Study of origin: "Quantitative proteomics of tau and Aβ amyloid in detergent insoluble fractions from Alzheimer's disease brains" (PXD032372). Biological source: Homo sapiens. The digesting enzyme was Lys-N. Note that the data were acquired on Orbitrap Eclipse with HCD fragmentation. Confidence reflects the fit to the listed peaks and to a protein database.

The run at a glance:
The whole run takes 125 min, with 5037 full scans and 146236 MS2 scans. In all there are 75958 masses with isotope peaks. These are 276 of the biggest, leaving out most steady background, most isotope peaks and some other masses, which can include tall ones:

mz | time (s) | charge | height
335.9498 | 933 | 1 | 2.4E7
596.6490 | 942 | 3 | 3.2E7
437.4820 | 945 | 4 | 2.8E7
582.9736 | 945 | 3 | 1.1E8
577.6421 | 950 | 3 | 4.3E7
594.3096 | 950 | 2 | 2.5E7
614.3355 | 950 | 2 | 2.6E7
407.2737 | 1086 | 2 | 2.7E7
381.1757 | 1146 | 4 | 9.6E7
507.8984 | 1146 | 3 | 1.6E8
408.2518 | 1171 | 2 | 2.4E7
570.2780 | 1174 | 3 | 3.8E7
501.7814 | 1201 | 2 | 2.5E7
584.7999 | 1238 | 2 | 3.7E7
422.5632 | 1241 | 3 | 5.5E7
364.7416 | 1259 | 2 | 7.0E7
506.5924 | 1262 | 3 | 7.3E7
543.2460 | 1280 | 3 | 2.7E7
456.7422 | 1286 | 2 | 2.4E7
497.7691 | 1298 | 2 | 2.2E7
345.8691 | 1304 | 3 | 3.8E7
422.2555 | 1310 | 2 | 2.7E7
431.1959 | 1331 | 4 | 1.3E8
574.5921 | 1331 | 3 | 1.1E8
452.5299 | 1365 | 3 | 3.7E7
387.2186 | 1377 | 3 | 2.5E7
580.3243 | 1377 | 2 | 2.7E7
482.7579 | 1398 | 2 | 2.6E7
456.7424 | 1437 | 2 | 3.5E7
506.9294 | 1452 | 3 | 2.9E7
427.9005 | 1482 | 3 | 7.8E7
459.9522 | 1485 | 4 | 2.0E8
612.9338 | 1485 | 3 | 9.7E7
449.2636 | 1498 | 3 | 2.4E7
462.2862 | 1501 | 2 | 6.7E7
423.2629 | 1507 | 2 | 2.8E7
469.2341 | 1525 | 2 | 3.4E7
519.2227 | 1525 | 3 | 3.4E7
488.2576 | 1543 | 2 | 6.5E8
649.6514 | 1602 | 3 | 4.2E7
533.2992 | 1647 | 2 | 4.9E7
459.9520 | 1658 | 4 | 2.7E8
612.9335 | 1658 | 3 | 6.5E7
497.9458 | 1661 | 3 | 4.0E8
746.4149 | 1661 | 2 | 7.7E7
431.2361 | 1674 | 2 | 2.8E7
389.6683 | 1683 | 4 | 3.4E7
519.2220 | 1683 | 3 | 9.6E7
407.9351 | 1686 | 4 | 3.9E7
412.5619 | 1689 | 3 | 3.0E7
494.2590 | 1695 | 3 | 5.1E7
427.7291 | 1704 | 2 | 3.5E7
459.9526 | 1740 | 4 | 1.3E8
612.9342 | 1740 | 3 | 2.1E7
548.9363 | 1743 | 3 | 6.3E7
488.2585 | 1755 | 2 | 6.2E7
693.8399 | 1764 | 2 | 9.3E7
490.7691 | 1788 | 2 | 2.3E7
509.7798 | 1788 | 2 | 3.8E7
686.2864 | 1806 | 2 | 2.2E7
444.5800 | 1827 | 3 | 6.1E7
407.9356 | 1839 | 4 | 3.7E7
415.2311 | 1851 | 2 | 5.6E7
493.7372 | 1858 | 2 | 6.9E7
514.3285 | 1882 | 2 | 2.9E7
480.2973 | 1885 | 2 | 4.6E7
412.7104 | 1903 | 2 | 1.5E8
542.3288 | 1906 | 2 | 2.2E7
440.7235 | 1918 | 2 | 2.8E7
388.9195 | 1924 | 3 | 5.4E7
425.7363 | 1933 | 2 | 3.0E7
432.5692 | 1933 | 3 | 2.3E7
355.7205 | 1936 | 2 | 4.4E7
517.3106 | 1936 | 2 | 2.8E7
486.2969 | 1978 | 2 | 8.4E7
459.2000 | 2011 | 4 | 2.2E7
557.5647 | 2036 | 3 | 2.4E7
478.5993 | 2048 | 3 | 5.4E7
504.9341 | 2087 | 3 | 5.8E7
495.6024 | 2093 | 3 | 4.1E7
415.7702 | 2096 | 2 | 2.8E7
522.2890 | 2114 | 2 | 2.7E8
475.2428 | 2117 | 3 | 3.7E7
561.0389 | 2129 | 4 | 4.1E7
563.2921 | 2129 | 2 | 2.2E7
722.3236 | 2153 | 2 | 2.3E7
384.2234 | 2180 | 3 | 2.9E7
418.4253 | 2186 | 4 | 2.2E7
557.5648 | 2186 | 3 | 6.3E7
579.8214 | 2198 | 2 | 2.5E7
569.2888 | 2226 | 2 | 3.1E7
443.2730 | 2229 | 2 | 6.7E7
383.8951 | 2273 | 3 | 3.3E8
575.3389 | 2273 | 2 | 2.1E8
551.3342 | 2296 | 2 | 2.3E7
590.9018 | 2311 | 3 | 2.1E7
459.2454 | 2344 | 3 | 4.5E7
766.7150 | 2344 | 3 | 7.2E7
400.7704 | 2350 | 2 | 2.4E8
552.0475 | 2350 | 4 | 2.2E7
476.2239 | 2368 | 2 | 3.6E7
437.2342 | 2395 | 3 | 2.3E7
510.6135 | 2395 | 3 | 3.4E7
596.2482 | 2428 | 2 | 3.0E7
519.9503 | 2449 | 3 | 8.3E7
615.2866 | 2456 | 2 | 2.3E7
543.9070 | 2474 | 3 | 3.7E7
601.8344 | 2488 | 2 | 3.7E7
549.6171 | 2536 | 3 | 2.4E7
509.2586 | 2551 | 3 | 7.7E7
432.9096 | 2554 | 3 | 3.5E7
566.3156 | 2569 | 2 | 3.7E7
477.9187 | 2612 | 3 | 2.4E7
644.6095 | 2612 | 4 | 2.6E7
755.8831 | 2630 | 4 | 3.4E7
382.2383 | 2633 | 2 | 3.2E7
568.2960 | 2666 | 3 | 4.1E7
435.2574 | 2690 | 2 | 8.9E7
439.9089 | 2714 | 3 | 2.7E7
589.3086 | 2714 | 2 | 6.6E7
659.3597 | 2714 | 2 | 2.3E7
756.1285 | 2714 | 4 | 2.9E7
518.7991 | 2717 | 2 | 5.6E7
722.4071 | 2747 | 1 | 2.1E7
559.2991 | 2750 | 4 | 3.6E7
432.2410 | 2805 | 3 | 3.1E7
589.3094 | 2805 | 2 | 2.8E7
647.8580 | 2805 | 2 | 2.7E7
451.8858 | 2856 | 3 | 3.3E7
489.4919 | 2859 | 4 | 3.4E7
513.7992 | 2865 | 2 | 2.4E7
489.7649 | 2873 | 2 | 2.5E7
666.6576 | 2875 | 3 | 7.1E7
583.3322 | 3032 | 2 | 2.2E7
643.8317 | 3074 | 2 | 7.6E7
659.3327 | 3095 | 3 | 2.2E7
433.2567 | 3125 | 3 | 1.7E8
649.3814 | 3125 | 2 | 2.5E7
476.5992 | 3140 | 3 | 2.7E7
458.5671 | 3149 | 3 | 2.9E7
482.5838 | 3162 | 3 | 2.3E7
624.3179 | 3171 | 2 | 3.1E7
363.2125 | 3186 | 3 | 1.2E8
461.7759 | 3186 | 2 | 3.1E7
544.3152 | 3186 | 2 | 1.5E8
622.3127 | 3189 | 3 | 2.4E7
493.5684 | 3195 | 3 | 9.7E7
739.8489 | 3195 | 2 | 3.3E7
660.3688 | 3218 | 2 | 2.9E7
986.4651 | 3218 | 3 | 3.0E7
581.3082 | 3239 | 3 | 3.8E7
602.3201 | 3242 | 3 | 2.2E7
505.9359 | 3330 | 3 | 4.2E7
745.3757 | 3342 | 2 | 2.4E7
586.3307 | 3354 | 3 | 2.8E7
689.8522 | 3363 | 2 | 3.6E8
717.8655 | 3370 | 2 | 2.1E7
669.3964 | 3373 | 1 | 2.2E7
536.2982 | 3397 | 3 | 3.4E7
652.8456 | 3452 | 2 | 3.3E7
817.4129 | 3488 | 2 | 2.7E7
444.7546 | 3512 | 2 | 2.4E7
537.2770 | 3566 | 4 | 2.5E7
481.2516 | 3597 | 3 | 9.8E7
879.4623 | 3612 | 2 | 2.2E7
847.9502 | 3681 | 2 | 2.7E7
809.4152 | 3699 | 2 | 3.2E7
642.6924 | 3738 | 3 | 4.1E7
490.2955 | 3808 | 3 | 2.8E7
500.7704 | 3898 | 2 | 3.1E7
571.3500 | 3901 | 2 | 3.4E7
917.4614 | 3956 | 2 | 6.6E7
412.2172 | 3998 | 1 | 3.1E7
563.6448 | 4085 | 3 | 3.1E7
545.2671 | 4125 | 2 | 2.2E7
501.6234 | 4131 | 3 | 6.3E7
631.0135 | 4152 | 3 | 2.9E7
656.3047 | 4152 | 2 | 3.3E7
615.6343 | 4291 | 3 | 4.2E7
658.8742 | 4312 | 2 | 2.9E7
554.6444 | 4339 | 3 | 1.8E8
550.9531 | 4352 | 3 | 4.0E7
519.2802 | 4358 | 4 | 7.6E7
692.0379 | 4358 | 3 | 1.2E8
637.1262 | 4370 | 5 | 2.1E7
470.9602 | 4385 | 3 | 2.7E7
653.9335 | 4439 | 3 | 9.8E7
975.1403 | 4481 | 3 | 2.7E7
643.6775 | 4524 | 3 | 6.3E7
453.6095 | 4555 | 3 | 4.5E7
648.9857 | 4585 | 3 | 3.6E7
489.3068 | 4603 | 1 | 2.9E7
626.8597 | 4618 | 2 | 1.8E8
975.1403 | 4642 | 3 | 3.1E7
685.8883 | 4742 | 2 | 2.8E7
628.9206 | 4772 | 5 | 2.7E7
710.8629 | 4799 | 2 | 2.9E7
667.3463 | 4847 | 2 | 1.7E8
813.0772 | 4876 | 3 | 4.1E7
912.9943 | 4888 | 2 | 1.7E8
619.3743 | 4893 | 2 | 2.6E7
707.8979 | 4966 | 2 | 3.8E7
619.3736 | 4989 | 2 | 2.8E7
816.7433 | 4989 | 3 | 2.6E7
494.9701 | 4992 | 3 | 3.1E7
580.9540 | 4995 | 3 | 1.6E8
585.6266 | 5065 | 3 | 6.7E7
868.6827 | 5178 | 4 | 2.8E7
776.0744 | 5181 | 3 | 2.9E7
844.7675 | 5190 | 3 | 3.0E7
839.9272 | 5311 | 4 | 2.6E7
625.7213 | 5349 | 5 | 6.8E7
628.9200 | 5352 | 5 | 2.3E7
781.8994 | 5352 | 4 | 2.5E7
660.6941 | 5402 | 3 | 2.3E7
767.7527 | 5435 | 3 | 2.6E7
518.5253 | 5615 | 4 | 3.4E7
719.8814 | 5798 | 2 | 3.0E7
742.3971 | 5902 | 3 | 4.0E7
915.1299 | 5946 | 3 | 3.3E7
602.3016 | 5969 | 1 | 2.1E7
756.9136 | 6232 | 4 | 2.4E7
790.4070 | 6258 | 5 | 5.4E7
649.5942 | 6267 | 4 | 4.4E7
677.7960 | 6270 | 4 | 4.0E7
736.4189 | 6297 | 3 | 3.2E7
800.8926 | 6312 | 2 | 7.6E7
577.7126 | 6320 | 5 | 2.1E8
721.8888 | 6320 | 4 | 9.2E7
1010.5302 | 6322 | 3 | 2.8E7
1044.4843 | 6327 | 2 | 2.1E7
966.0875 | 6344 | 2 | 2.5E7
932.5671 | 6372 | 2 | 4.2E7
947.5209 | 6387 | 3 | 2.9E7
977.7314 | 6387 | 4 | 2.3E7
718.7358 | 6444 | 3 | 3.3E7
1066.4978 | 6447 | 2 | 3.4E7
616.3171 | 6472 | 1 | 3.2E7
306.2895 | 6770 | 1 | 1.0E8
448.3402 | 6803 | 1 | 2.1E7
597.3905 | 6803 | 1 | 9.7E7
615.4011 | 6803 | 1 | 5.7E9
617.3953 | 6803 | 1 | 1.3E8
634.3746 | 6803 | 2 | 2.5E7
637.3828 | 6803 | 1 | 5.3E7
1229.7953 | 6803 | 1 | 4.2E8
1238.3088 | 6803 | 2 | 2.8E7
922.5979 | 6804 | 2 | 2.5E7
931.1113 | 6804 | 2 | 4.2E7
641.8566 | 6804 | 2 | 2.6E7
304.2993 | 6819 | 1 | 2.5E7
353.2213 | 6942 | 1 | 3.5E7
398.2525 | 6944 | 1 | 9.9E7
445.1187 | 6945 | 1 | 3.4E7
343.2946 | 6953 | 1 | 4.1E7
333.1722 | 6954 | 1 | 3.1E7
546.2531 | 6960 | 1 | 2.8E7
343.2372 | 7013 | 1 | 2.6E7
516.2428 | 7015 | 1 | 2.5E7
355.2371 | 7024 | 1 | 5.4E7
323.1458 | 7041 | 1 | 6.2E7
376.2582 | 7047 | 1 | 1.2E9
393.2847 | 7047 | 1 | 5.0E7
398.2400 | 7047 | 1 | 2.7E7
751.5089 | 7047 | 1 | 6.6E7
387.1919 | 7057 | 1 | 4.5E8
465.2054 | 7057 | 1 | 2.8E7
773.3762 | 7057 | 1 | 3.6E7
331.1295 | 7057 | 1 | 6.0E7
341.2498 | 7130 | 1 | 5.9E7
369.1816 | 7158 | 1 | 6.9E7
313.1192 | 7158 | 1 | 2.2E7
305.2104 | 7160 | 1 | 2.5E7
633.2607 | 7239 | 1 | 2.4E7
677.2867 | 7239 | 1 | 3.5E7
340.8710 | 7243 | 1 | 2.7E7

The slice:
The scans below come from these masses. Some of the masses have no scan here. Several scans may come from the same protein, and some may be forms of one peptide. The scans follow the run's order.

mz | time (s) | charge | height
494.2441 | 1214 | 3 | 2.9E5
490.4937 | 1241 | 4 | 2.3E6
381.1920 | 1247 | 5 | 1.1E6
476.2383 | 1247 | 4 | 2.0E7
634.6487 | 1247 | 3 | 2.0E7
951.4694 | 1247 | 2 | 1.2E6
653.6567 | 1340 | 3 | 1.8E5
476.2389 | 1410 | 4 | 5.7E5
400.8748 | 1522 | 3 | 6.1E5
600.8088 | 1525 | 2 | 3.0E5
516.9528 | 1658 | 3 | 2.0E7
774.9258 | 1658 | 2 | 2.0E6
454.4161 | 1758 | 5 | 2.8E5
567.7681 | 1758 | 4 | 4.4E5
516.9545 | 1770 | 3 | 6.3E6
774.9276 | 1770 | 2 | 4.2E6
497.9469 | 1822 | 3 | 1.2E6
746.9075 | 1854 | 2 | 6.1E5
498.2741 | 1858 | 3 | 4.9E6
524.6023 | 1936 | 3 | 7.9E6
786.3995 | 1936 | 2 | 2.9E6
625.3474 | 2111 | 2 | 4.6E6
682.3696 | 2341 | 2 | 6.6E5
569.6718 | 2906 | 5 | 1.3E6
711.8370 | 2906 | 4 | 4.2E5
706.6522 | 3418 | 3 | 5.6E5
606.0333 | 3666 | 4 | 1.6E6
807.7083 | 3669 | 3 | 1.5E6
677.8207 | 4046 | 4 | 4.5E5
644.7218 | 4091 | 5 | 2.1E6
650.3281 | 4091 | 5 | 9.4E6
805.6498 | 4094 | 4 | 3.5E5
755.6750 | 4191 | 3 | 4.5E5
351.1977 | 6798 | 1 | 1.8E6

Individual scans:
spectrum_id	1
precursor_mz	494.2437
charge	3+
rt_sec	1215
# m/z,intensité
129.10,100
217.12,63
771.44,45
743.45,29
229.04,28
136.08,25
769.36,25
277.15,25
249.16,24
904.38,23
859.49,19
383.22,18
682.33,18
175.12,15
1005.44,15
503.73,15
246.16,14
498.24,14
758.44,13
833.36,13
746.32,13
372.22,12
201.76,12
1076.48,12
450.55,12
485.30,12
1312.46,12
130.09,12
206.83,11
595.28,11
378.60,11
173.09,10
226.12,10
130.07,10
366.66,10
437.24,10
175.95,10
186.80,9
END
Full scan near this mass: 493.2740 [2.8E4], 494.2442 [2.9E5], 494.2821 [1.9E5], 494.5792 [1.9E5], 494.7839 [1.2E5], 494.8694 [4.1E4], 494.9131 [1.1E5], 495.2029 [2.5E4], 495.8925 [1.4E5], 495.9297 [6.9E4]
Peak identities: 175.12 is y1 +R, 246.16 is y2 +A, 383.22 is y3 +H, 498.24 is y4 +D, 746.32 is y6 +TM(ox), 833.36 is y7 +S, 904.38 is y8 +A, 1005.44 is y9 +T, 1076.48 is y10 +A, 595.28 is y11 2+ +L, 682.33 is y6-CH4SO, 769.36 is y7-CH4SO, 136.08 is Imm-Y
Match: KYLATASTM(ox)DHAR
Confidence: 0.99
Source protein: Myelin basic protein (MBP, P02686)

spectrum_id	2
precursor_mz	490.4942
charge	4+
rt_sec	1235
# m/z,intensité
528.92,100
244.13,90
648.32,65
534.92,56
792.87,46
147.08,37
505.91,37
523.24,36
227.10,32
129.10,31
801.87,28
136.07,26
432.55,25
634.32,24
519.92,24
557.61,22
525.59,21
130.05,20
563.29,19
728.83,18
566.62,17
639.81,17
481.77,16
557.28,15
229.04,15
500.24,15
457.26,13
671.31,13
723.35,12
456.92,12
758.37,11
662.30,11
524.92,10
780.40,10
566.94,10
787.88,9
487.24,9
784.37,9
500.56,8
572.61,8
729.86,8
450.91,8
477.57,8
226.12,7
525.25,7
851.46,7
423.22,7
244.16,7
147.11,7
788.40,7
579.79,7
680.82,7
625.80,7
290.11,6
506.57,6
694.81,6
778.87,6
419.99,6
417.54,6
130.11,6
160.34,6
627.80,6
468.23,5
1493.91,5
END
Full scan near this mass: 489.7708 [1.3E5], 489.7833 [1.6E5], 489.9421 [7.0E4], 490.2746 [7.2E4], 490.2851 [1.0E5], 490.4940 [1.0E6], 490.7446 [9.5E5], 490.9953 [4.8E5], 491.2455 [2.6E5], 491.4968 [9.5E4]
Peak identities: 147.08 is y1 +Q, 487.24 is y9 2+, 244.13 is b2 +KD, 525.25 is b4 +SH(cam), 662.30 is b5 +H, 579.79 is b10 2+, 648.32 is b11 2+ +H, 432.55 is b11 3+, 729.86 is b12 2+ +Y, 758.37 is b13 2+ +G, 505.91 is b13 3+, 801.87 is b14 2+ +S, 534.92 is b14 3+, 572.61 is b15 3+ +L, 130.05 is y1-NH3, 784.37 is y7-NH3, 226.12 is b2-H2O, 227.10 is b2-NH3, 639.81 is b11-NH3 2+, 792.87 is b14-H2O 2+, 500.24 is internal H(cam)HPA, 136.07 is Imm-Y
Match: KDSH(cam)HPARTAHYGSLPQ
Confidence: 0.25
Other candidates: GKDSHHPARTAHYGSLPQ (confidence 0.25); KD(cam)SHHPARTAHYGSLPQ (confidence 0.15); something unlisted (confidence 0.35)
Source protein: Myelin basic protein (MBP, P02686), if the peptide is right

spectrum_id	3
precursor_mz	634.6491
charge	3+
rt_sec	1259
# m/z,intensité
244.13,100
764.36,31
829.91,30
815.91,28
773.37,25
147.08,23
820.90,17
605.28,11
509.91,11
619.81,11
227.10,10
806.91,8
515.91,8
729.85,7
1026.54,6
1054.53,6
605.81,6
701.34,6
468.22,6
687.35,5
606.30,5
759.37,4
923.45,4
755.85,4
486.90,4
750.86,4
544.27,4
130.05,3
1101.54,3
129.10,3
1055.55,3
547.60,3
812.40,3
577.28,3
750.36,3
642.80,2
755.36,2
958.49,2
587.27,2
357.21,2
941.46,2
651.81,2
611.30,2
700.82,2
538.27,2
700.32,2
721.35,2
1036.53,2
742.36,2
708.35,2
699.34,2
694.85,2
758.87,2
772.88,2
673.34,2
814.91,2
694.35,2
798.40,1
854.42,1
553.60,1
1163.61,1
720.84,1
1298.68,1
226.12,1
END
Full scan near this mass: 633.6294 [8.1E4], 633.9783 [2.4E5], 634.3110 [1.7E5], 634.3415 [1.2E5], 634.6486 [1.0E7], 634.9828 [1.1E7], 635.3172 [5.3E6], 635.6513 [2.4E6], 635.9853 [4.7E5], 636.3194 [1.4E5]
Peak identities: 147.08 is y1 +Q, 357.21 is y3 +LP, 244.13 is b2 +KD, 468.22 is b4 +SH, 605.28 is b5 +H, 773.37 is b7 +PA, 1101.54 is b10 +RTA, 619.81 is b11 2+ +H, 701.34 is b12 2+ +Y, 729.85 is b13 2+ +G, 829.91 is b15 2+ +SL, 130.05 is y1-NH3, 854.42 is y8-H2O, 226.12 is b2-H2O, 227.10 is b2-NH3, 587.27 is b5-H2O, 755.36 is b7-H2O, 611.30 is b11-NH3 2+, 720.84 is b13-H2O 2+, 764.36 is b14-H2O 2+, 820.90 is b15-H2O 2+, 577.28 is a5, 721.35 is b13-H2O 2+ M+1
Match: KDSHHPARTAHYGSLPQ
Confidence: 0.99
Source protein: Myelin basic protein (MBP, P02686)

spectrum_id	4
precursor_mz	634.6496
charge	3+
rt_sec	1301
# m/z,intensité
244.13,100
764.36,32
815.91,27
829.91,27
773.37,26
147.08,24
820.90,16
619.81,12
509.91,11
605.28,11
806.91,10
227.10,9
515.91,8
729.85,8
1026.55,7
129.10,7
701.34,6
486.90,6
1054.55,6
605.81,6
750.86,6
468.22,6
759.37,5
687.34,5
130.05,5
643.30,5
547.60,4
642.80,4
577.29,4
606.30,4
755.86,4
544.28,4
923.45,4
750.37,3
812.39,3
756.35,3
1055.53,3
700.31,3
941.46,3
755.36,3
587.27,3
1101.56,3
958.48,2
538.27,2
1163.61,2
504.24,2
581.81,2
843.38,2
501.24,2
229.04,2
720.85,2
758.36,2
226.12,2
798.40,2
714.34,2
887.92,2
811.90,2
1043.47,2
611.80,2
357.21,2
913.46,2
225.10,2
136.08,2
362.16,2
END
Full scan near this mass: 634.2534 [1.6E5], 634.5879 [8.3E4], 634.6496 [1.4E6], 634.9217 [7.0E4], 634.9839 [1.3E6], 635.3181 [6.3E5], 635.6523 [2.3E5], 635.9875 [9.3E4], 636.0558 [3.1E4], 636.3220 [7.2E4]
The same precursor as scan 3. The peaks in common include that scan's b5, b7, b11 2+, b12 2+, b13 2+, b15 2+, y1 and y3.
Peak identities: 147.08 is y1 +Q, 357.21 is y3 +LP, 244.13 is b2 +KD, 468.22 is b4 +SH, 605.28 is b5 +H, 773.37 is b7 +PA, 619.81 is b11 2+, 701.34 is b12 2+ +Y, 729.85 is b13 2+ +G, 829.91 is b15 2+ +SL, 130.05 is y1-NH3, 226.12 is b2-H2O, 227.10 is b2-NH3, 587.27 is b5-H2O, 755.36 is b7-H2O, 720.85 is b13-H2O 2+, 764.36 is b14-H2O 2+, 820.90 is b15-H2O 2+, 225.10 is internal SH, 362.16 is internal SHH, 136.08 is Imm-Y
Match: KDSHHPARTAHYGSLPQ
Confidence: 0.99
Source protein: Myelin basic protein (MBP, P02686)

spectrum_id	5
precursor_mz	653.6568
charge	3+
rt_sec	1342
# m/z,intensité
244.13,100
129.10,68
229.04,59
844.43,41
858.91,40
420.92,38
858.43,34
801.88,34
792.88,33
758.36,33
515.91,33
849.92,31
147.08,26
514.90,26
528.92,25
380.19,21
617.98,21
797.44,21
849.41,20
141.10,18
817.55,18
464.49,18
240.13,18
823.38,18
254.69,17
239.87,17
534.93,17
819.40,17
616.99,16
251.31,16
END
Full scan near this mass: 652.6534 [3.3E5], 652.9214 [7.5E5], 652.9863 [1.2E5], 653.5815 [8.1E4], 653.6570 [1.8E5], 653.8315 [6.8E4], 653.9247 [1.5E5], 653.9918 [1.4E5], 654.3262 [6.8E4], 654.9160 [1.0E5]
Peak identities: 147.08 is y1 +Q, 244.13 is y2 +P, 758.36 is b14 2+, 801.88 is b15 2+ +S, 858.43 is b16 2+ +L, 792.88 is b15-H2O 2+, 849.41 is b16-H2O 2+, 849.92 is b16-NH3 2+
Match: GKDSHHPARTAHYGSLPQ
Confidence: 0.25
Other candidates: KDSHHPARTAH(cam)YGSLPQ (confidence 0.10); KDSH(cam)HPARTAHYGSLPQ (confidence 0.10); KDSHH(cam)PARTAHYGSLPQ (confidence 0.10); something unlisted (confidence 0.45)

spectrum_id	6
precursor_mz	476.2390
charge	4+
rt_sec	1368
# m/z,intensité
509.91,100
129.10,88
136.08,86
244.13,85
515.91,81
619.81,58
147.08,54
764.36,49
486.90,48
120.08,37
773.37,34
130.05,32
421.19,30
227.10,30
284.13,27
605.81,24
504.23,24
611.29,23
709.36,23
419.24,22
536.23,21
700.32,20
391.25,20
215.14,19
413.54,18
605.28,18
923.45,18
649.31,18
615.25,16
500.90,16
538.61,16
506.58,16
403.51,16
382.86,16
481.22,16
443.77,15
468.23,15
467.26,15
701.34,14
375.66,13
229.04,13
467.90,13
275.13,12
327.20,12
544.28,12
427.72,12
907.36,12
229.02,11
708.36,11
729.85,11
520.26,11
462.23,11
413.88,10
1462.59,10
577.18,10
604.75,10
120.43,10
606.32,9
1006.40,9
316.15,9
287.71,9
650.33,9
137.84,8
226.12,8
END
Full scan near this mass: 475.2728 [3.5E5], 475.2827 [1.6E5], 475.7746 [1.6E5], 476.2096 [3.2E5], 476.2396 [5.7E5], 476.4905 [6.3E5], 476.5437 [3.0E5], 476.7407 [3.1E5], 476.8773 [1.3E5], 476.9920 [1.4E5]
The same neutral mass as scan 4, at another charge. Recurring here: that scan's b2, b5, b7, b11 2+, b12 2+, b13 2+ and y1.
Peak identities: 147.08 is y1 +Q, 244.13 is b2 +KD, 605.28 is b5 +SHH, 773.37 is b7 +PA, 619.81 is b11 2+, 413.54 is b11 3+, 701.34 is b12 2+ +Y, 467.90 is b12 3+, 729.85 is b13 2+ +G, 486.90 is b13 3+, 515.91 is b14 3+ +S, 130.05 is y1-NH3, 427.72 is y8-H2O 2+, 226.12 is b2-H2O, 227.10 is b2-NH3, 611.29 is b11-NH3 2+, 764.36 is b14-H2O 2+, 275.13 is internal HH, 136.08 is Imm-Y, 468.23 is b12 3+ M+1
Match: KDSHHPARTAHYGSLPQ
Confidence: 0.99
Source protein: Myelin basic protein (MBP, P02686)

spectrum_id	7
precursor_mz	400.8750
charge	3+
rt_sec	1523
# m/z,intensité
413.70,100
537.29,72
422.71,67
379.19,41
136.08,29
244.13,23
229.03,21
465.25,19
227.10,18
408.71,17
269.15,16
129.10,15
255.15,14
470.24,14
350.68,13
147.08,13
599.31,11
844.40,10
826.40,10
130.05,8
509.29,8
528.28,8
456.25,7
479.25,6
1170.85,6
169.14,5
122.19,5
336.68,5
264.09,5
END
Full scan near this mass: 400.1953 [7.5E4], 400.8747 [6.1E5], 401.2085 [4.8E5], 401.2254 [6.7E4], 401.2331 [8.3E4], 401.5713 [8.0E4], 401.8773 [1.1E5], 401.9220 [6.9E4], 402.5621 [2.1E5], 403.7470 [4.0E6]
Against scan 3, the neutral mass is about 701.32 Da lighter. Recurring here: scan 3's y1. Shifted by that mass, divided by the ion's charge: that scan's b11 2+ to 269.15 (b5 2+ here), b12 2+ to 350.68 (b6 2+ here), b13 2+ to 379.19 (b7 2+ here), b15 2+ to 479.25 (b9 2+ here).
Peak identities: 147.08 is y1 +Q, 244.13 is y2 +P, 537.29 is b5, 269.15 is b5 2+, 350.68 is b6 2+ +Y, 379.19 is b7 2+ +G, 844.40 is b8 +S, 422.71 is b8 2+, 479.25 is b9 2+ +L, 130.05 is y1-NH3, 227.10 is y2-NH3, 826.40 is b8-H2O, 413.70 is b8-H2O 2+, 470.24 is b9-H2O 2+, 509.29 is a5, 136.08 is Imm-Y
Match: ARTAHYGSLPQ
Confidence: 0.99
Source protein: Myelin basic protein (MBP, P02686)

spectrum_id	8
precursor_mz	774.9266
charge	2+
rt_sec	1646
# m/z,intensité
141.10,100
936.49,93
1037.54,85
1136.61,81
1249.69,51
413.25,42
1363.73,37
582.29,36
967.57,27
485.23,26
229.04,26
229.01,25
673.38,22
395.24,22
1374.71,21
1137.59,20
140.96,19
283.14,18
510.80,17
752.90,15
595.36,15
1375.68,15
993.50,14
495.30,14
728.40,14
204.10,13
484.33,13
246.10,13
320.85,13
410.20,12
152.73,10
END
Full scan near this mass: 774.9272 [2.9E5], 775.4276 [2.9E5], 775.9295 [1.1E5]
Peak identities: 204.10 is y2 +QG, 485.23 is y5 +PPS, 582.29 is y6 +P, 936.49 is y9 +PRT, 1037.54 is y10 +T, 1136.61 is y11 +V, 1249.69 is y12 +I, 1363.73 is y13 +N, 413.25 is b3 +(cam)-KNI, 967.57 is b8, 673.38 is b12 2+, 283.14 is b2-NH3, 395.24 is b3-H2O, 495.30 is b4-NH3, 595.36 is b5-H2O
Match: (cam)-KNIVTPRTPPPSQG
Confidence: 0.85
Other candidates: something unlisted (confidence 0.15)
Source protein: Myelin basic protein (MBP, P02686)

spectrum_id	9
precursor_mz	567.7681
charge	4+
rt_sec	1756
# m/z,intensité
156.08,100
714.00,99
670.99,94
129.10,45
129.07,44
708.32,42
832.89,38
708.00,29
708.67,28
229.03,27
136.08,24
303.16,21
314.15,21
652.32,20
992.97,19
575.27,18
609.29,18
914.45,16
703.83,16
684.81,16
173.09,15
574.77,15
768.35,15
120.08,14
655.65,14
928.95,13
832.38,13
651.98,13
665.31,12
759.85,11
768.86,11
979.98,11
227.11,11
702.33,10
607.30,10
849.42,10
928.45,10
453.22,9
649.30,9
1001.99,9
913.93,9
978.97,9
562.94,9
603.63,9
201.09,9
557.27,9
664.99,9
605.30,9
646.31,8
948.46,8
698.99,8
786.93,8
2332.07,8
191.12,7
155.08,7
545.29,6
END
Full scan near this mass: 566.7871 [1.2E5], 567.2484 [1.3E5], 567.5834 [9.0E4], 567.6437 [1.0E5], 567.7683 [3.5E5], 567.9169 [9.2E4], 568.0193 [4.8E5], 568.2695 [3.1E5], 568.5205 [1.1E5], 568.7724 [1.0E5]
Peak identities: 156.08 is y1 +H, 227.11 is y2 +A, 314.15 is y3 +S, 605.30 is y5 +YK, 303.16 is y5 2+, 574.77 is y11 2+, 684.81 is y13 2+ +GY, 557.27 is y16 3+ +PGF, 609.29 is y17 3+ +R, 651.98 is y18 3+ +Q, 670.99 is y19 3+ +G, 714.00 is y20 3+ +E, 129.07 is b2 +GA, 832.38 is b17 2+, 652.32 is b19 3+ +YK, 155.08 is internal PG, 173.09 is internal AE-CO, 201.09 is internal AE, 120.08 is Imm-F, 136.08 is Imm-Y, 575.27 is y11 2+ M+1
Match: GAEGQRPGFGYGGRASDYKSAH
Confidence: 0.99
Source protein: Myelin basic protein (MBP, P02686)

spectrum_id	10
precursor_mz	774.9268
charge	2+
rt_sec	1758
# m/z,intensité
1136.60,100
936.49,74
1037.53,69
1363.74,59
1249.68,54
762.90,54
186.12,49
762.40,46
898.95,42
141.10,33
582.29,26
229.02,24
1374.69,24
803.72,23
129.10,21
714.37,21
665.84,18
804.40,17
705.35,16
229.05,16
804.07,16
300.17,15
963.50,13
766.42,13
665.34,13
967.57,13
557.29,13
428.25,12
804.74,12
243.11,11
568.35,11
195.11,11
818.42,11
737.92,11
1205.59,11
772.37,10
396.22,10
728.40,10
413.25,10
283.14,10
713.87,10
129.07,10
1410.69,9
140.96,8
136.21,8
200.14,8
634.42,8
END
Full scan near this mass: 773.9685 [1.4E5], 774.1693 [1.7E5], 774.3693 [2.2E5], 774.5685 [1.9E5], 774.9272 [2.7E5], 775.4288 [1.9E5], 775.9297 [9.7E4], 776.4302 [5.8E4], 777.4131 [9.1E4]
Peak identities: 582.29 is y6, 936.49 is y9 +PRT, 1037.53 is y10 +T, 1136.60 is y11 +V, 1249.68 is y12 +I, 1363.74 is y13 +N, 186.12 is b1 +(cam)-K, 300.17 is b2 +N, 413.25 is b3 +I, 967.57 is b8, 283.14 is b2-NH3, 396.22 is b3-NH3, 728.40 is b13-H2O 2+, 766.42 is parent-NH3 2+, 195.11 is internal PP, 428.25 is internal NIVT
Match: (cam)-KNIVTPRTPPPSQG
Confidence: 0.25
Other candidates: K(cam)NIVTPRTPPPSQG (confidence 0.15); something unlisted (confidence 0.60)
Source protein: Myelin basic protein (MBP, P02686), if the peptide is right

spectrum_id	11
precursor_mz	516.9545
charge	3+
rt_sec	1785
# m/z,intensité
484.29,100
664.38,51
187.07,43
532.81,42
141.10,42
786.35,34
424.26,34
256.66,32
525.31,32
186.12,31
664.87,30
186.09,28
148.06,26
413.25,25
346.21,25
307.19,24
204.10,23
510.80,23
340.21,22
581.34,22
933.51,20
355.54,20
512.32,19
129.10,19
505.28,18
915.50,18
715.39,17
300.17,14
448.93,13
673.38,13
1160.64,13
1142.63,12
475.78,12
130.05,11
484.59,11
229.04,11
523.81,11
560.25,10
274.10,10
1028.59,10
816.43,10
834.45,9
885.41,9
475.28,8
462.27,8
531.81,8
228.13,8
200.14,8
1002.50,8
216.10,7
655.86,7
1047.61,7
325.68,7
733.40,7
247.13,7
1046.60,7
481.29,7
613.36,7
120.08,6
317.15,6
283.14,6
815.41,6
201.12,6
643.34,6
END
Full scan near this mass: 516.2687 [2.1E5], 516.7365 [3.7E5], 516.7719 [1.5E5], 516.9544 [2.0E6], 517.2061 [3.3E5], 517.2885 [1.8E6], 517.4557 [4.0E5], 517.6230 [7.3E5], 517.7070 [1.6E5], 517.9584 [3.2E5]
Peak identities: 204.10 is y2 +QG, 186.12 is b1 +(cam)-K, 300.17 is b2 +N, 413.25 is b3 +I, 512.32 is b4 +V, 256.66 is b4 2+, 613.36 is b5 +T, 307.19 is b5 2+, 484.29 is b8 2+ +PRT, 532.81 is b9 2+ +P, 581.34 is b10 2+ +P, 673.38 is b12 2+ +PS, 186.09 is y2-H2O, 187.07 is y2-NH3, 274.10 is y3-NH3, 283.14 is b2-NH3, 475.28 is b8-H2O 2+, 475.78 is b8-NH3 2+, 1046.60 is b9-H2O, 523.81 is b9-H2O 2+, 664.38 is b12-H2O 2+, 664.87 is b12-NH3 2+, 200.14 is internal NI-CO, 201.12 is internal VT, 216.10 is internal SQ, 228.13 is internal NI, 1047.61 is b9-H2O M+1
Match: (cam)-KNIVTPRTPPPSQG
Confidence: 0.50
Other candidates: K(cam)NIVTPRTPPPSQG (confidence 0.40); something unlisted (confidence 0.10)
Source protein: Myelin basic protein (MBP, P02686)

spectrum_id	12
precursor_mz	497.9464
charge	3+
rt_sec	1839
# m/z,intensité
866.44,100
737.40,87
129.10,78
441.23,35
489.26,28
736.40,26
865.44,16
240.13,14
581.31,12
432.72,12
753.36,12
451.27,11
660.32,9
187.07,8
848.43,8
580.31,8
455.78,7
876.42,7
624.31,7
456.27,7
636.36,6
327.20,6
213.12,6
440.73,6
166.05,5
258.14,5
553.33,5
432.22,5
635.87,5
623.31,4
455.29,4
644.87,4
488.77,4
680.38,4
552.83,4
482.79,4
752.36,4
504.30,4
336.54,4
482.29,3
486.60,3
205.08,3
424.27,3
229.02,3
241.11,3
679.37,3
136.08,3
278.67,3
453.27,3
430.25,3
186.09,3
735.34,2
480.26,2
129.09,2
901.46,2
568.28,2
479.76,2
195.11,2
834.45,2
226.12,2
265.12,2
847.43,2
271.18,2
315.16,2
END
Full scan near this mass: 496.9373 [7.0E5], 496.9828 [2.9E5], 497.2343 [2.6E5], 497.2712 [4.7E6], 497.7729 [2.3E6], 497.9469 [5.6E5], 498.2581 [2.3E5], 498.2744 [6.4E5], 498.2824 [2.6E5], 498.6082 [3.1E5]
Peak identities: 455.29 is b4, 278.67 is b5 2+ +T, 327.20 is b6 2+ +P, 455.78 is b8 2+ +RT, 504.30 is b9 2+ +P, 552.83 is b10 2+ +P, 644.87 is b12 2+ +PS, 186.09 is y2-H2O, 187.07 is y2-NH3, 226.12 is b2-NH3, 636.36 is b6-NH3, 635.87 is b12-H2O 2+, 553.33 is b10 2+ M+1
Match: KNIVTPRTPPPSQG
Confidence: 0.90
Source protein: Myelin basic protein (MBP, P02686)
Likely co-fragmented peptide: KEGVEYRI (2+), giving 258.14 is b2, 315.16 is b3, 451.27 is y3, 580.31 is y4, 679.37 is y5, 736.40 is y6, 865.44 is y7

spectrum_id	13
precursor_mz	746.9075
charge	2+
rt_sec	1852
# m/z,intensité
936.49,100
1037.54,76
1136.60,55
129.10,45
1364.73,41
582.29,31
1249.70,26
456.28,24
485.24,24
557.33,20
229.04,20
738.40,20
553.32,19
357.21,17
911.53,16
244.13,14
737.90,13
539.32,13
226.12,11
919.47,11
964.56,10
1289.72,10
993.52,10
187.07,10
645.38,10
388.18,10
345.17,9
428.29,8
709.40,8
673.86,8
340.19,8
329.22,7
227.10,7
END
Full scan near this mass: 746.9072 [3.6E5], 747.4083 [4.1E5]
Against scan 12, the neutral mass is about 0.98 Da heavier. Moved by the same mass, divided by the ion's charge: that scan's b4 to 456.28, b10 2+ to 553.32, b12 2+ to 645.38.
Peak identities: 388.18 is y4, 485.24 is y5 +P, 582.29 is y6 +P, 936.49 is y9 +PRT, 1037.54 is y10 +T, 1136.60 is y11 +V, 1249.70 is y12 +I, 1364.73 is y13 +N(deam), 244.13 is b2 +KN(deam), 357.21 is b3 +I, 456.28 is b4 +V, 557.33 is b5 +T, 911.53 is b8 +PRT, 553.32 is b10 2+ +PP, 1289.72 is b12 +PS, 645.38 is b12 2+, 709.40 is b13 2+ +Q, 187.07 is y2-NH3, 919.47 is y9-NH3, 673.86 is y13-H2O 2+, 226.12 is b2-H2O, 227.10 is b2-NH3, 340.19 is b3-NH3, 539.32 is b5-H2O, 329.22 is a3, 428.29 is a4, 737.90 is parent-H2O 2+, 738.40 is parent-NH3 2+
Match: KN(deam)IVTPRTPPPSQG
Confidence: 0.99
Source protein: Myelin basic protein (MBP, P02686)

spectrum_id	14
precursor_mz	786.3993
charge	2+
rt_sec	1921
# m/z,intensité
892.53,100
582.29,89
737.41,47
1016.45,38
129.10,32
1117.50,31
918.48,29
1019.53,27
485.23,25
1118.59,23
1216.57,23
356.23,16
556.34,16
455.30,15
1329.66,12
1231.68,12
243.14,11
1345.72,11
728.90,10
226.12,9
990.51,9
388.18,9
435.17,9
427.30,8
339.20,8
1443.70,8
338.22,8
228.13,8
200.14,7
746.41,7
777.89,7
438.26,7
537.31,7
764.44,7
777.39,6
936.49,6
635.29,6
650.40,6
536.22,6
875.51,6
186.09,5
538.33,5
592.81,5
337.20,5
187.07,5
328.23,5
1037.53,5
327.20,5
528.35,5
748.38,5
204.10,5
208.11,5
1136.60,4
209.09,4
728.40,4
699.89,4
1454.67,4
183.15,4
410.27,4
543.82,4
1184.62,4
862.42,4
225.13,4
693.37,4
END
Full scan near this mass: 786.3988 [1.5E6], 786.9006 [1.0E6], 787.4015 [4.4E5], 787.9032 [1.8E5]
Relative to scan 8, the neutral mass is about 22.95 Da heavier. The peaks in common include that scan's y2, y5 and y6. Moved by the same mass: that scan's b8 to 990.51.
Peak identities: 204.10 is y2 +QG, 388.18 is y4 +PS, 485.23 is y5 +P, 582.29 is y6 +P, 1016.45 is y9 +PRT(ph), 1117.50 is y10 +T, 1216.57 is y11 +V, 1329.66 is y12 +I, 1443.70 is y13 +N, 243.14 is b2 +KN, 356.23 is b3 +I, 455.30 is b4 +V, 556.34 is b5 +T, 990.51 is b8 +PRT(ph), 1184.62 is b10 +PP, 592.81 is b10 2+, 186.09 is y2-H2O, 187.07 is y2-NH3, 918.48 is y9-H3PO4, 1019.53 is y10-H3PO4, 1118.59 is y11-H3PO4, 1231.68 is y12-H3PO4, 1345.72 is y13-H3PO4, 225.13 is b2-H2O, 226.12 is b2-NH3, 338.22 is b3-H2O, 339.20 is b3-NH3, 538.33 is b5-H2O, 892.53 is b8-H3PO4, 543.82 is b10-H3PO4 2+, 699.89 is b13-H3PO4 2+, 328.23 is a3, 427.30 is a4, 528.35 is a5, 737.41 is parent-H3PO4 2+, 777.39 is parent-H2O 2+, 777.89 is parent-NH3 2+, 200.14 is internal NI-CO, 228.13 is internal NI, 327.20 is internal NIV, 435.17 is internal PRT(ph), 536.22 is internal TPRT(ph)
Match: KNIVTPRT(ph)PPPSQG
Confidence: 0.99
Source protein: Myelin basic protein (MBP, P02686)

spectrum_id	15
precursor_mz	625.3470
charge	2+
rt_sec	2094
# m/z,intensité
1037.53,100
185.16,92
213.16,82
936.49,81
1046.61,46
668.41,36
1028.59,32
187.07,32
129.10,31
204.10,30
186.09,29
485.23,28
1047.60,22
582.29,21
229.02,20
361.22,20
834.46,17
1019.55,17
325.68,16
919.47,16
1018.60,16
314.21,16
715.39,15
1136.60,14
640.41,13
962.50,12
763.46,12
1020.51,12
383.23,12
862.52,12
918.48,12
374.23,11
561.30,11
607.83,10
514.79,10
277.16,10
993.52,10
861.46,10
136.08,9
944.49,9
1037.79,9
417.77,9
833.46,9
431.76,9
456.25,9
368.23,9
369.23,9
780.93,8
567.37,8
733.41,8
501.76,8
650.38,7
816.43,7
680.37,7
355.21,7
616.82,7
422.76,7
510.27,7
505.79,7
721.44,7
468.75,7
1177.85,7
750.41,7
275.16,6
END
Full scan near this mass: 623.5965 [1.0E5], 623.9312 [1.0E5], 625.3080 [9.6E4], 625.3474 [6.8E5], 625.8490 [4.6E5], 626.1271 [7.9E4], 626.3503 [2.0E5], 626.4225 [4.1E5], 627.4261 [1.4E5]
Compared with scan 12, this peptide measures about 242.14 Da lighter. Moved by the same mass, divided by the ion's charge: scan 12's b4 to 213.16 (b2 here), b9 2+ to 383.23 (b7 2+ here), b10 2+ to 431.76 (b8 2+ here).
Peak identities: 204.10 is y2 +QG, 485.23 is y5 +PPS, 582.29 is y6 +P, 936.49 is y9 +PRT, 468.75 is y9 2+, 1037.53 is y10 +T, 1136.60 is y11 +V, 213.16 is b2 +IV, 314.21 is b3 +T, 567.37 is b5 +PR, 668.41 is b6 +T, 383.23 is b7 2+ +P, 862.52 is b8 +P, 431.76 is b8 2+, 1046.61 is b10 +PS, 186.09 is y2-H2O, 187.07 is y2-NH3, 918.48 is y9-H2O, 919.47 is y9-NH3, 1020.51 is y10-NH3, 510.27 is y10-H2O 2+, 374.23 is b7-H2O 2+, 422.76 is b8-H2O 2+, 1028.59 is b10-H2O, 514.79 is b10-H2O 2+, 185.16 is a2, 640.41 is a6, 1018.60 is a10, 355.21 is internal TPR, 456.25 is internal TPRT
Match: IVTPRTPPPSQG
Confidence: 0.99
Source protein: Myelin basic protein (MBP, P02686)

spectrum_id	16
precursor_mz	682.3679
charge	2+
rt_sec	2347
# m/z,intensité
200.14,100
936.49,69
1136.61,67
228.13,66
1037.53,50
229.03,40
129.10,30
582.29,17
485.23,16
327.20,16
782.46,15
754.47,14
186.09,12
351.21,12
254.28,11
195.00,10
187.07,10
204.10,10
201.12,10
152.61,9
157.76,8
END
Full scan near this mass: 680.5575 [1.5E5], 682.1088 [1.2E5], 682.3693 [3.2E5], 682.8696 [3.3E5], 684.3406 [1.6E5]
Compared with scan 15, this peptide measures about 114.04 Da heavier. The peaks in common include that scan's y2, y5, y6, y9, y10 and y11. Shifted by that mass: scan 15's b2 to 327.20 (b3 here), b6 to 782.46 (b7 here).
Peak identities: 204.10 is y2 +QG, 485.23 is y5 +PPS, 582.29 is y6 +P, 936.49 is y9 +PRT, 1037.53 is y10 +T, 1136.61 is y11 +V, 228.13 is b2 +NI, 327.20 is b3 +V, 782.46 is b7, 186.09 is y2-H2O, 187.07 is y2-NH3, 200.14 is a2
Match: NIVTPRTPPPSQG
Confidence: 0.99
Source protein: Myelin basic protein (MBP, P02686)

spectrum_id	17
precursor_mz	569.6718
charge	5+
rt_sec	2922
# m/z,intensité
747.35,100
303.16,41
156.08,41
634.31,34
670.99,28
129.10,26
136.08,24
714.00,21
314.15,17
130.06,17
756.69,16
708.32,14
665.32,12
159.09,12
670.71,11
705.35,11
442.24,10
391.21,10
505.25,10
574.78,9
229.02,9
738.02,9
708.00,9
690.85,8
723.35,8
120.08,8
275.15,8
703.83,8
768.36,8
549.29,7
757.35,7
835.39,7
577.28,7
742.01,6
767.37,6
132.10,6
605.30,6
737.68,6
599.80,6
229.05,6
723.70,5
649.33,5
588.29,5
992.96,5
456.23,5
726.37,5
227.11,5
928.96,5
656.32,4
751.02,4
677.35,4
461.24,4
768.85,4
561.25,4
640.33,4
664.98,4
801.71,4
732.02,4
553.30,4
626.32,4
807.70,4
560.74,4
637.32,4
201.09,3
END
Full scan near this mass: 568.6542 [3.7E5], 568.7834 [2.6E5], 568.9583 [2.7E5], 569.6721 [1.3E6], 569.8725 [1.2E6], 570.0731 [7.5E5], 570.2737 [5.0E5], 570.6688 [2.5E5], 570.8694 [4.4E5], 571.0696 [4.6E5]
Against scan 9, this peptide measures about 576.28 Da heavier. Recurring here: scan 9's y1, y2, y3, y5 2+, y11 2+, y19 3+ and y20 3+. Shifted by that mass: scan 9's b2 to 705.35 (b6 here).
Peak identities: 156.08 is y1 +H, 227.11 is y2 +A, 314.15 is y3 +S, 442.24 is y4 +K, 303.16 is y5 2+ +Y, 574.78 is y11 2+, 835.39 is y16 2+, 670.99 is y19 3+ +GQR, 714.00 is y20 3+ +E, 737.68 is y21 3+ +A, 756.69 is y22 3+ +G, 391.21 is b3 +RFS, 577.28 is b4 +W, 634.31 is b5 +G, 705.35 is b6 +A, 588.29 is b10 2+, 665.32 is b12 2+ +PG, 767.37 is b14 2+ +FG, 747.35 is b21 3+, 801.71 is b22 3+ +Y, 549.29 is a4, 677.35 is a6, 201.09 is internal AE, 120.08 is Imm-F, 136.08 is Imm-Y, 159.09 is Imm-W, 738.02 is y21 3+ M+1
Match: RFSWGAEGQRPGFGYGGRASDYKSAH
Confidence: 0.99
Source protein: Myelin basic protein (MBP, P02686)

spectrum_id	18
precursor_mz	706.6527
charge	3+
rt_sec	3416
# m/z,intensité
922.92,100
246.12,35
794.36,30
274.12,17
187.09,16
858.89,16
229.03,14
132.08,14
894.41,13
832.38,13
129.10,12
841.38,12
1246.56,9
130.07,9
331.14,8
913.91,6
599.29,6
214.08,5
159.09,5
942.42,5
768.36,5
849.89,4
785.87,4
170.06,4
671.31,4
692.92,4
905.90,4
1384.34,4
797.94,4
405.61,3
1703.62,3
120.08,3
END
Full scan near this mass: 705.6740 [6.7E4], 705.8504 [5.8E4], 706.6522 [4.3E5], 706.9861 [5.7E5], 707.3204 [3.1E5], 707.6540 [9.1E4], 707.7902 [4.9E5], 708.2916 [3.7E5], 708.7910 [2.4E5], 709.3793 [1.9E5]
Peak identities: 1246.56 is y12, 794.36 is y15 2+ +GQR, 858.89 is y16 2+ +E, 894.41 is y17 2+ +A, 922.92 is y18 2+ +G, 274.12 is b2 +SW, 331.14 is b3 +G, 832.38 is b16 2+, 849.89 is y16-H2O 2+, 913.91 is y18-H2O 2+, 246.12 is a2, 120.08 is Imm-F, 159.09 is Imm-W
Match: SWGAEGQRPGFGYGGRASDY
Confidence: 0.90
Source protein: Myelin basic protein (MBP, P02686)

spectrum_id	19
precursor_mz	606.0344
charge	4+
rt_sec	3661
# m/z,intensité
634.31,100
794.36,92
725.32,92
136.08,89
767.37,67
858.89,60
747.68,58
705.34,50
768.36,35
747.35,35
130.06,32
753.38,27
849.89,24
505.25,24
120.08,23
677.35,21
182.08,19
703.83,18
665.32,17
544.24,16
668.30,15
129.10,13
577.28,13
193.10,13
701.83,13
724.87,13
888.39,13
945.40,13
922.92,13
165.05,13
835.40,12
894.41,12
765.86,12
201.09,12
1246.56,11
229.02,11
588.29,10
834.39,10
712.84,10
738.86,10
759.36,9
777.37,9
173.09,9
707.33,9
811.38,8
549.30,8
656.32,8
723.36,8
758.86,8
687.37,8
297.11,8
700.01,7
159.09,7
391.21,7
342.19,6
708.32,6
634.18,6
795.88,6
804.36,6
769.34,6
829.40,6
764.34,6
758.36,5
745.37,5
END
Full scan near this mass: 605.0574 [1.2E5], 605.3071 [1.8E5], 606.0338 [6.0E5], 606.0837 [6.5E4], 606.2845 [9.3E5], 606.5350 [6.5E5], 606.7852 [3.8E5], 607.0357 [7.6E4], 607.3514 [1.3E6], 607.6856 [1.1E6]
Relative to scan 18, the neutral mass is about 303.17 Da heavier. The peaks in common include scan 18's y12, y15 2+, y16 2+, y17 2+ and y18 2+. Moved by the same mass: that scan's b2 to 577.28 (b4 here), b3 to 634.31 (b5 here).
Peak identities: 182.08 is y1 +Y, 297.11 is y2 +D, 668.30 is y6, 725.32 is y7 +G, 888.39 is y8 +Y, 945.40 is y9 +G, 1246.56 is y12 +PGF, 701.83 is y13 2+ +R, 765.86 is y14 2+ +Q, 794.36 is y15 2+ +G, 858.89 is y16 2+ +E, 894.41 is y17 2+ +A, 922.92 is y18 2+ +G, 391.21 is b3 +RFS, 577.28 is b4 +W, 634.31 is b5 +G, 705.34 is b6 +A, 834.39 is b7 +E, 588.29 is b10 2+ +GQR, 665.32 is b12 2+ +PG, 738.86 is b13 2+ +F, 767.37 is b14 2+ +G, 656.32 is b18 3+, 747.35 is b21 3+ +ASD, 849.89 is y16-H2O 2+, 758.36 is b14-H2O 2+, 758.86 is b14-NH3 2+, 549.30 is a4, 677.35 is a6, 173.09 is internal AE-CO, 201.09 is internal AE, 342.19 is internal GQR, 120.08 is Imm-F, 136.08 is Imm-Y, 159.09 is Imm-W, 747.68 is b21 3+ M+1, 759.36 is b14-NH3 2+ M+1
Match: RFSWGAEGQRPGFGYGGRASDY
Confidence: 0.99
Source protein: Myelin basic protein (MBP, P02686)

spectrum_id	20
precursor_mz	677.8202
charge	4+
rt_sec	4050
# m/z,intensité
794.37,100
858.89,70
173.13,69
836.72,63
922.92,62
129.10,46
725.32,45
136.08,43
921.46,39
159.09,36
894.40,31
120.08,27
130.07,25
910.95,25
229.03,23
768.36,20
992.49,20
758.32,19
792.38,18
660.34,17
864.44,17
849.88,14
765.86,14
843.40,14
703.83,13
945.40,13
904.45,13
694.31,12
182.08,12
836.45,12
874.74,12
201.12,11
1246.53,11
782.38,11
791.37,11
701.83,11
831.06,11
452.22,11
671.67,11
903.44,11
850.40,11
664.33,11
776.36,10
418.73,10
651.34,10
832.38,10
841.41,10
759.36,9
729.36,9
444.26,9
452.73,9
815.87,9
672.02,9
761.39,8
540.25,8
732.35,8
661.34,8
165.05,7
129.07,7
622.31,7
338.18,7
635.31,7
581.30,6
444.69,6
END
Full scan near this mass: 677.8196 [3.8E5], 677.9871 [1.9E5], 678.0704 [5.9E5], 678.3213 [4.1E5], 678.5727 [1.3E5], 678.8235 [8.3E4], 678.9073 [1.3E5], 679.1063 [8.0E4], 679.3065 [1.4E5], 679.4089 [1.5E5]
Relative to scan 19, the neutral mass is about 287.14 Da heavier. Recurring here: scan 19's y9, y12, y13 2+, y14 2+, y15 2+, y16 2+, y17 2+ and y18 2+. Shifted by that mass, divided by the ion's charge: scan 19's b4 to 864.44 (b7 here), b5 to 921.46 (b8 here), b6 to 992.49 (b9 here), b14 2+ to 910.95 (b17 2+ here).
Peak identities: 182.08 is y1 +Y, 725.32 is y7, 444.69 is y8 2+ +Y, 945.40 is y9 +G, 1246.53 is y12 +PGF, 701.83 is y13 2+ +R, 765.86 is y14 2+ +Q, 794.37 is y15 2+ +G, 858.89 is y16 2+ +E, 894.40 is y17 2+ +A, 922.92 is y18 2+ +G, 836.72 is y23 3+, 201.12 is b2 +SL, 444.26 is b4 +SR, 864.44 is b7 +FSW, 921.46 is b8 +G, 992.49 is b9 +A, 910.95 is b17 2+, 849.88 is y16-H2O 2+, 660.34 is b6-H2O, 661.34 is b6-NH3, 903.44 is b8-H2O, 452.22 is b8-H2O 2+, 173.13 is a2, 129.07 is internal GA, 120.08 is Imm-F, 136.08 is Imm-Y, 159.09 is Imm-W, 904.45 is b8-H2O M+1
Match: SLSRFSWGAEGQRPGFGYGGRASDY
Confidence: 0.99
Source protein: Myelin basic protein (MBP, P02686)

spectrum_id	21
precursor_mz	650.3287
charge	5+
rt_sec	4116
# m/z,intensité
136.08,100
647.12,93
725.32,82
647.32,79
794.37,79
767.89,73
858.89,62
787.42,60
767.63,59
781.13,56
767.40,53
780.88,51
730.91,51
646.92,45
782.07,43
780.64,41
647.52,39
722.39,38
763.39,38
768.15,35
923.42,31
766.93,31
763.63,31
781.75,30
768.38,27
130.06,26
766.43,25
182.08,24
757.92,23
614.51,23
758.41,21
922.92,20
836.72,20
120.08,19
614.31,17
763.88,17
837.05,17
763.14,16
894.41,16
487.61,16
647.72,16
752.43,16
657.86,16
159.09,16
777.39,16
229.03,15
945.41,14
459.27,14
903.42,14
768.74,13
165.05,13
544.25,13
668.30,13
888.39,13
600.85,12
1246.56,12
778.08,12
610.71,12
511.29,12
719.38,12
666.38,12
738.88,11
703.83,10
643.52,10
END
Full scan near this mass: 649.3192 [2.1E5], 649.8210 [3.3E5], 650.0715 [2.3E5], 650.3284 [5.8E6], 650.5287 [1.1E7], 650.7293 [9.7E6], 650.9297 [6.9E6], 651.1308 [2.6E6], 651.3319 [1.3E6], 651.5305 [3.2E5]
Peak identities: 182.08 is y1 +Y, 668.30 is y6, 725.32 is y7 +G, 888.39 is y8 +Y, 945.41 is y9 +G, 1246.56 is y12 +PGF, 794.37 is y15 2+ +GQR, 858.89 is y16 2+ +E, 894.41 is y17 2+ +A, 922.92 is y18 2+ +G, 730.91 is b13 2+, 487.61 is b13 3+, 766.43 is b14 2+ +A, 511.29 is b14 3+, 719.38 is b20 3+, 787.42 is b22 3+ +FG, 600.85 is b11-NH3 2+, 722.39 is b13-NH3 2+, 757.92 is b14-NH3 2+, 646.92 is parent-NH3 5+, 120.08 is Imm-F, 136.08 is Imm-Y, 159.09 is Imm-W, 647.12 is parent-NH3 5+ M+1, 647.32 is parent-NH3 5+ M+2, 647.52 is parent-NH3 5+ M+3, 766.93 is b14 2+ M+1
Match: KGRGLSLSR(me2)FSWGAEGQRPGFGYGGRASDY
Confidence: 0.10
Other candidates: KGR(me2)GLSLSRFSWGAEGQRPGFGYGGRASDY (confidence 0.10); K(me2)GRGLSLSRFSWGAEGQRPGFGYGGRASDY (confidence 0.10); something unlisted (confidence 0.70)
Source protein: Myelin basic protein (MBP, P02686), if the peptide is right

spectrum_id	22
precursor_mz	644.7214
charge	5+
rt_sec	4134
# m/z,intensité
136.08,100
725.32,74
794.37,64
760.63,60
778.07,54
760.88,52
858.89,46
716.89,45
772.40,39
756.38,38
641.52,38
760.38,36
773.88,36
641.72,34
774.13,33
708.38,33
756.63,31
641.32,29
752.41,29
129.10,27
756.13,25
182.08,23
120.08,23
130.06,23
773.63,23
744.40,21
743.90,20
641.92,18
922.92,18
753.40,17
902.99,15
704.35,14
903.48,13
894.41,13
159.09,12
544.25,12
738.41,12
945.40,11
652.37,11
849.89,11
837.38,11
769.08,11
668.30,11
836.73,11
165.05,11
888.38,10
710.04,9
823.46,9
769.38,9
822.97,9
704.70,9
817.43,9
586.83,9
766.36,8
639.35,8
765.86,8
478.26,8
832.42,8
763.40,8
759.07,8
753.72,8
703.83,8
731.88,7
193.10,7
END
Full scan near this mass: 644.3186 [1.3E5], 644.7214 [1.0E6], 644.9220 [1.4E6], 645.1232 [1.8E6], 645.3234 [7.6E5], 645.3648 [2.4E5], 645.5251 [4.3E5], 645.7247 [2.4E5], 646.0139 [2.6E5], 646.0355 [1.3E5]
Against scan 20, this peptide measures about 511.32 Da heavier. Shared peaks include that scan's y7, y9, y14 2+, y15 2+, y16 2+, y17 2+, y18 2+ and y23 3+.
Peak identities: 182.08 is y1 +Y, 668.30 is y6, 725.32 is y7 +G, 888.38 is y8 +Y, 945.40 is y9 +G, 765.86 is y14 2+, 794.37 is y15 2+ +G, 858.89 is y16 2+ +E, 894.41 is y17 2+ +A, 922.92 is y18 2+ +G, 836.73 is y23 3+, 716.89 is b13 2+, 478.26 is b13 3+, 752.41 is b14 2+ +A, 710.04 is b20 3+, 759.07 is b21 3+ +F, 778.07 is b22 3+ +G, 832.42 is b23 3+ +Y, 849.89 is y16-H2O 2+, 586.83 is b11-NH3 2+, 708.38 is b13-NH3 2+, 743.90 is b14-NH3 2+, 641.32 is parent-NH3 5+, 120.08 is Imm-F, 136.08 is Imm-Y, 159.09 is Imm-W, 641.52 is parent-NH3 5+ M+1, 641.72 is parent-NH3 5+ M+2, 641.92 is parent-NH3 5+ M+3, 766.36 is y14 2+ M+1
Match: KGRGLSLSRFSWGAEGQRPGFGYGGRASDY
Confidence: 0.90
Source protein: Myelin basic protein (MBP, P02686)

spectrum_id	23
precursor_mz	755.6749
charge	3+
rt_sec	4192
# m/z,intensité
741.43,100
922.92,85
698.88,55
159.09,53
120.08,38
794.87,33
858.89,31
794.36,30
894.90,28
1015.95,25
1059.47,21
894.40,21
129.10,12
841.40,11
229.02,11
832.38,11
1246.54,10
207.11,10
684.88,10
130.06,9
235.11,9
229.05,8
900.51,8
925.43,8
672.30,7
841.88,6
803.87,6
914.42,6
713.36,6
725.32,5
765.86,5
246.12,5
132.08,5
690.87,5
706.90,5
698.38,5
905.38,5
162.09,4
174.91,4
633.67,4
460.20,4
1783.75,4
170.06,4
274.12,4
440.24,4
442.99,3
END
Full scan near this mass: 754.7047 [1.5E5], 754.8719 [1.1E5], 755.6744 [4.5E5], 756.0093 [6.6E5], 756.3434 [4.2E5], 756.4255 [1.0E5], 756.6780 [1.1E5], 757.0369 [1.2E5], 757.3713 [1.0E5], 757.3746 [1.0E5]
Relative to scan 18, the neutral mass is about 147.07 Da heavier. Shared peaks include scan 18's y12, y15 2+, y16 2+, y17 2+ and y18 2+.
Peak identities: 725.32 is y7, 1246.54 is y12, 765.86 is y14 2+ +QR, 794.36 is y15 2+ +G, 858.89 is y16 2+ +E, 894.40 is y17 2+ +A, 922.92 is y18 2+ +G, 1015.95 is y19 2+ +W, 1059.47 is y20 2+ +S, 235.11 is b2 +FS, 914.42 is y18-NH3 2+, 460.20 is b4-H2O, 207.11 is a2, 246.12 is internal SW-CO, 274.12 is internal SW, 120.08 is Imm-F, 159.09 is Imm-W, 794.87 is y15 2+ M+1, 894.90 is y17 2+ M+1
Match: FSWGAEGQRPGFGYGGRASDY
Confidence: 0.90
Source protein: Myelin basic protein (MBP, P02686)

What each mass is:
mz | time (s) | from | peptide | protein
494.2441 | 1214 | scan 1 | KYLATASTM(ox)DHAR | MBP
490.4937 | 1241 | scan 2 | KDSH(cam)HPARTAHYGSLPQ (only a guess) | MBP, if the peptide is right
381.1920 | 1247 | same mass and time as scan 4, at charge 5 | KDSHHPARTAHYGSLPQ | MBP
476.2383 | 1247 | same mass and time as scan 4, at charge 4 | KDSHHPARTAHYGSLPQ | MBP
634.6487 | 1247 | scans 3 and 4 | KDSHHPARTAHYGSLPQ | MBP
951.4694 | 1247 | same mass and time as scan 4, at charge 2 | KDSHHPARTAHYGSLPQ | MBP
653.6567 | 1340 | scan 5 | GKDSHHPARTAHYGSLPQ (only a guess) | -
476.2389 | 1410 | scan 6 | KDSHHPARTAHYGSLPQ | MBP
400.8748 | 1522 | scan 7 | ARTAHYGSLPQ | MBP
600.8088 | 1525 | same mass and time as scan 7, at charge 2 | ARTAHYGSLPQ | MBP
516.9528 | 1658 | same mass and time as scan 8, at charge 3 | (cam)-KNIVTPRTPPPSQG | MBP
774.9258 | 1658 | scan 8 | (cam)-KNIVTPRTPPPSQG | MBP
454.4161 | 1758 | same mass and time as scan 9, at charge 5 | GAEGQRPGFGYGGRASDYKSAH | MBP
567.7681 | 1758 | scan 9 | GAEGQRPGFGYGGRASDYKSAH | MBP
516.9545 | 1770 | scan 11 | (cam)-KNIVTPRTPPPSQG (site uncertain) | MBP
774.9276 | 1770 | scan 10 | (cam)-KNIVTPRTPPPSQG (only a guess) | MBP, if the peptide is right
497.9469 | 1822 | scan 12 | KNIVTPRTPPPSQG | MBP
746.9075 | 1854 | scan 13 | KN(deam)IVTPRTPPPSQG | MBP
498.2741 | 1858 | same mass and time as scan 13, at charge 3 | KN(deam)IVTPRTPPPSQG | MBP
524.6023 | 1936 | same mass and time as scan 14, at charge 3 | KNIVTPRT(ph)PPPSQG | MBP
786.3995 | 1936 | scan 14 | KNIVTPRT(ph)PPPSQG | MBP
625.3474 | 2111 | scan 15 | IVTPRTPPPSQG | MBP
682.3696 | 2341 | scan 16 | NIVTPRTPPPSQG | MBP
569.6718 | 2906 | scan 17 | RFSWGAEGQRPGFGYGGRASDYKSAH | MBP
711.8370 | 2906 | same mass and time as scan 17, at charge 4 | RFSWGAEGQRPGFGYGGRASDYKSAH | MBP
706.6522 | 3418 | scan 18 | SWGAEGQRPGFGYGGRASDY | MBP
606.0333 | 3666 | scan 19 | RFSWGAEGQRPGFGYGGRASDY | MBP
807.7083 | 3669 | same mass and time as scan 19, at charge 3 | RFSWGAEGQRPGFGYGGRASDY | MBP
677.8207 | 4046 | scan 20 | SLSRFSWGAEGQRPGFGYGGRASDY | MBP
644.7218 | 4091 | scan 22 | KGRGLSLSRFSWGAEGQRPGFGYGGRASDY | MBP
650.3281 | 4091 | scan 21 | KGRGLSLSR(me2)FSWGAEGQRPGFGYGGRASDY (only a guess) | MBP, if the peptide is right
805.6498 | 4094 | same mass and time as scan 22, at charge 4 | KGRGLSLSRFSWGAEGQRPGFGYGGRASDY | MBP
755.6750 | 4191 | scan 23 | FSWGAEGQRPGFGYGGRASDY | MBP
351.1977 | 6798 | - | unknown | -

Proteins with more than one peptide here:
- Scans 1, 3, 4, 6, 7, 8, 9, 11, 12, 13, 14, 15, 16, 17, 18, 19, 20, 22 and 23: 13 peptides of Myelin basic protein (MBP, P02686). These scans cover residues 147-159, 192-208 and 225-272 of its 304 residues. Scans 2, 10 and 21 may belong here too.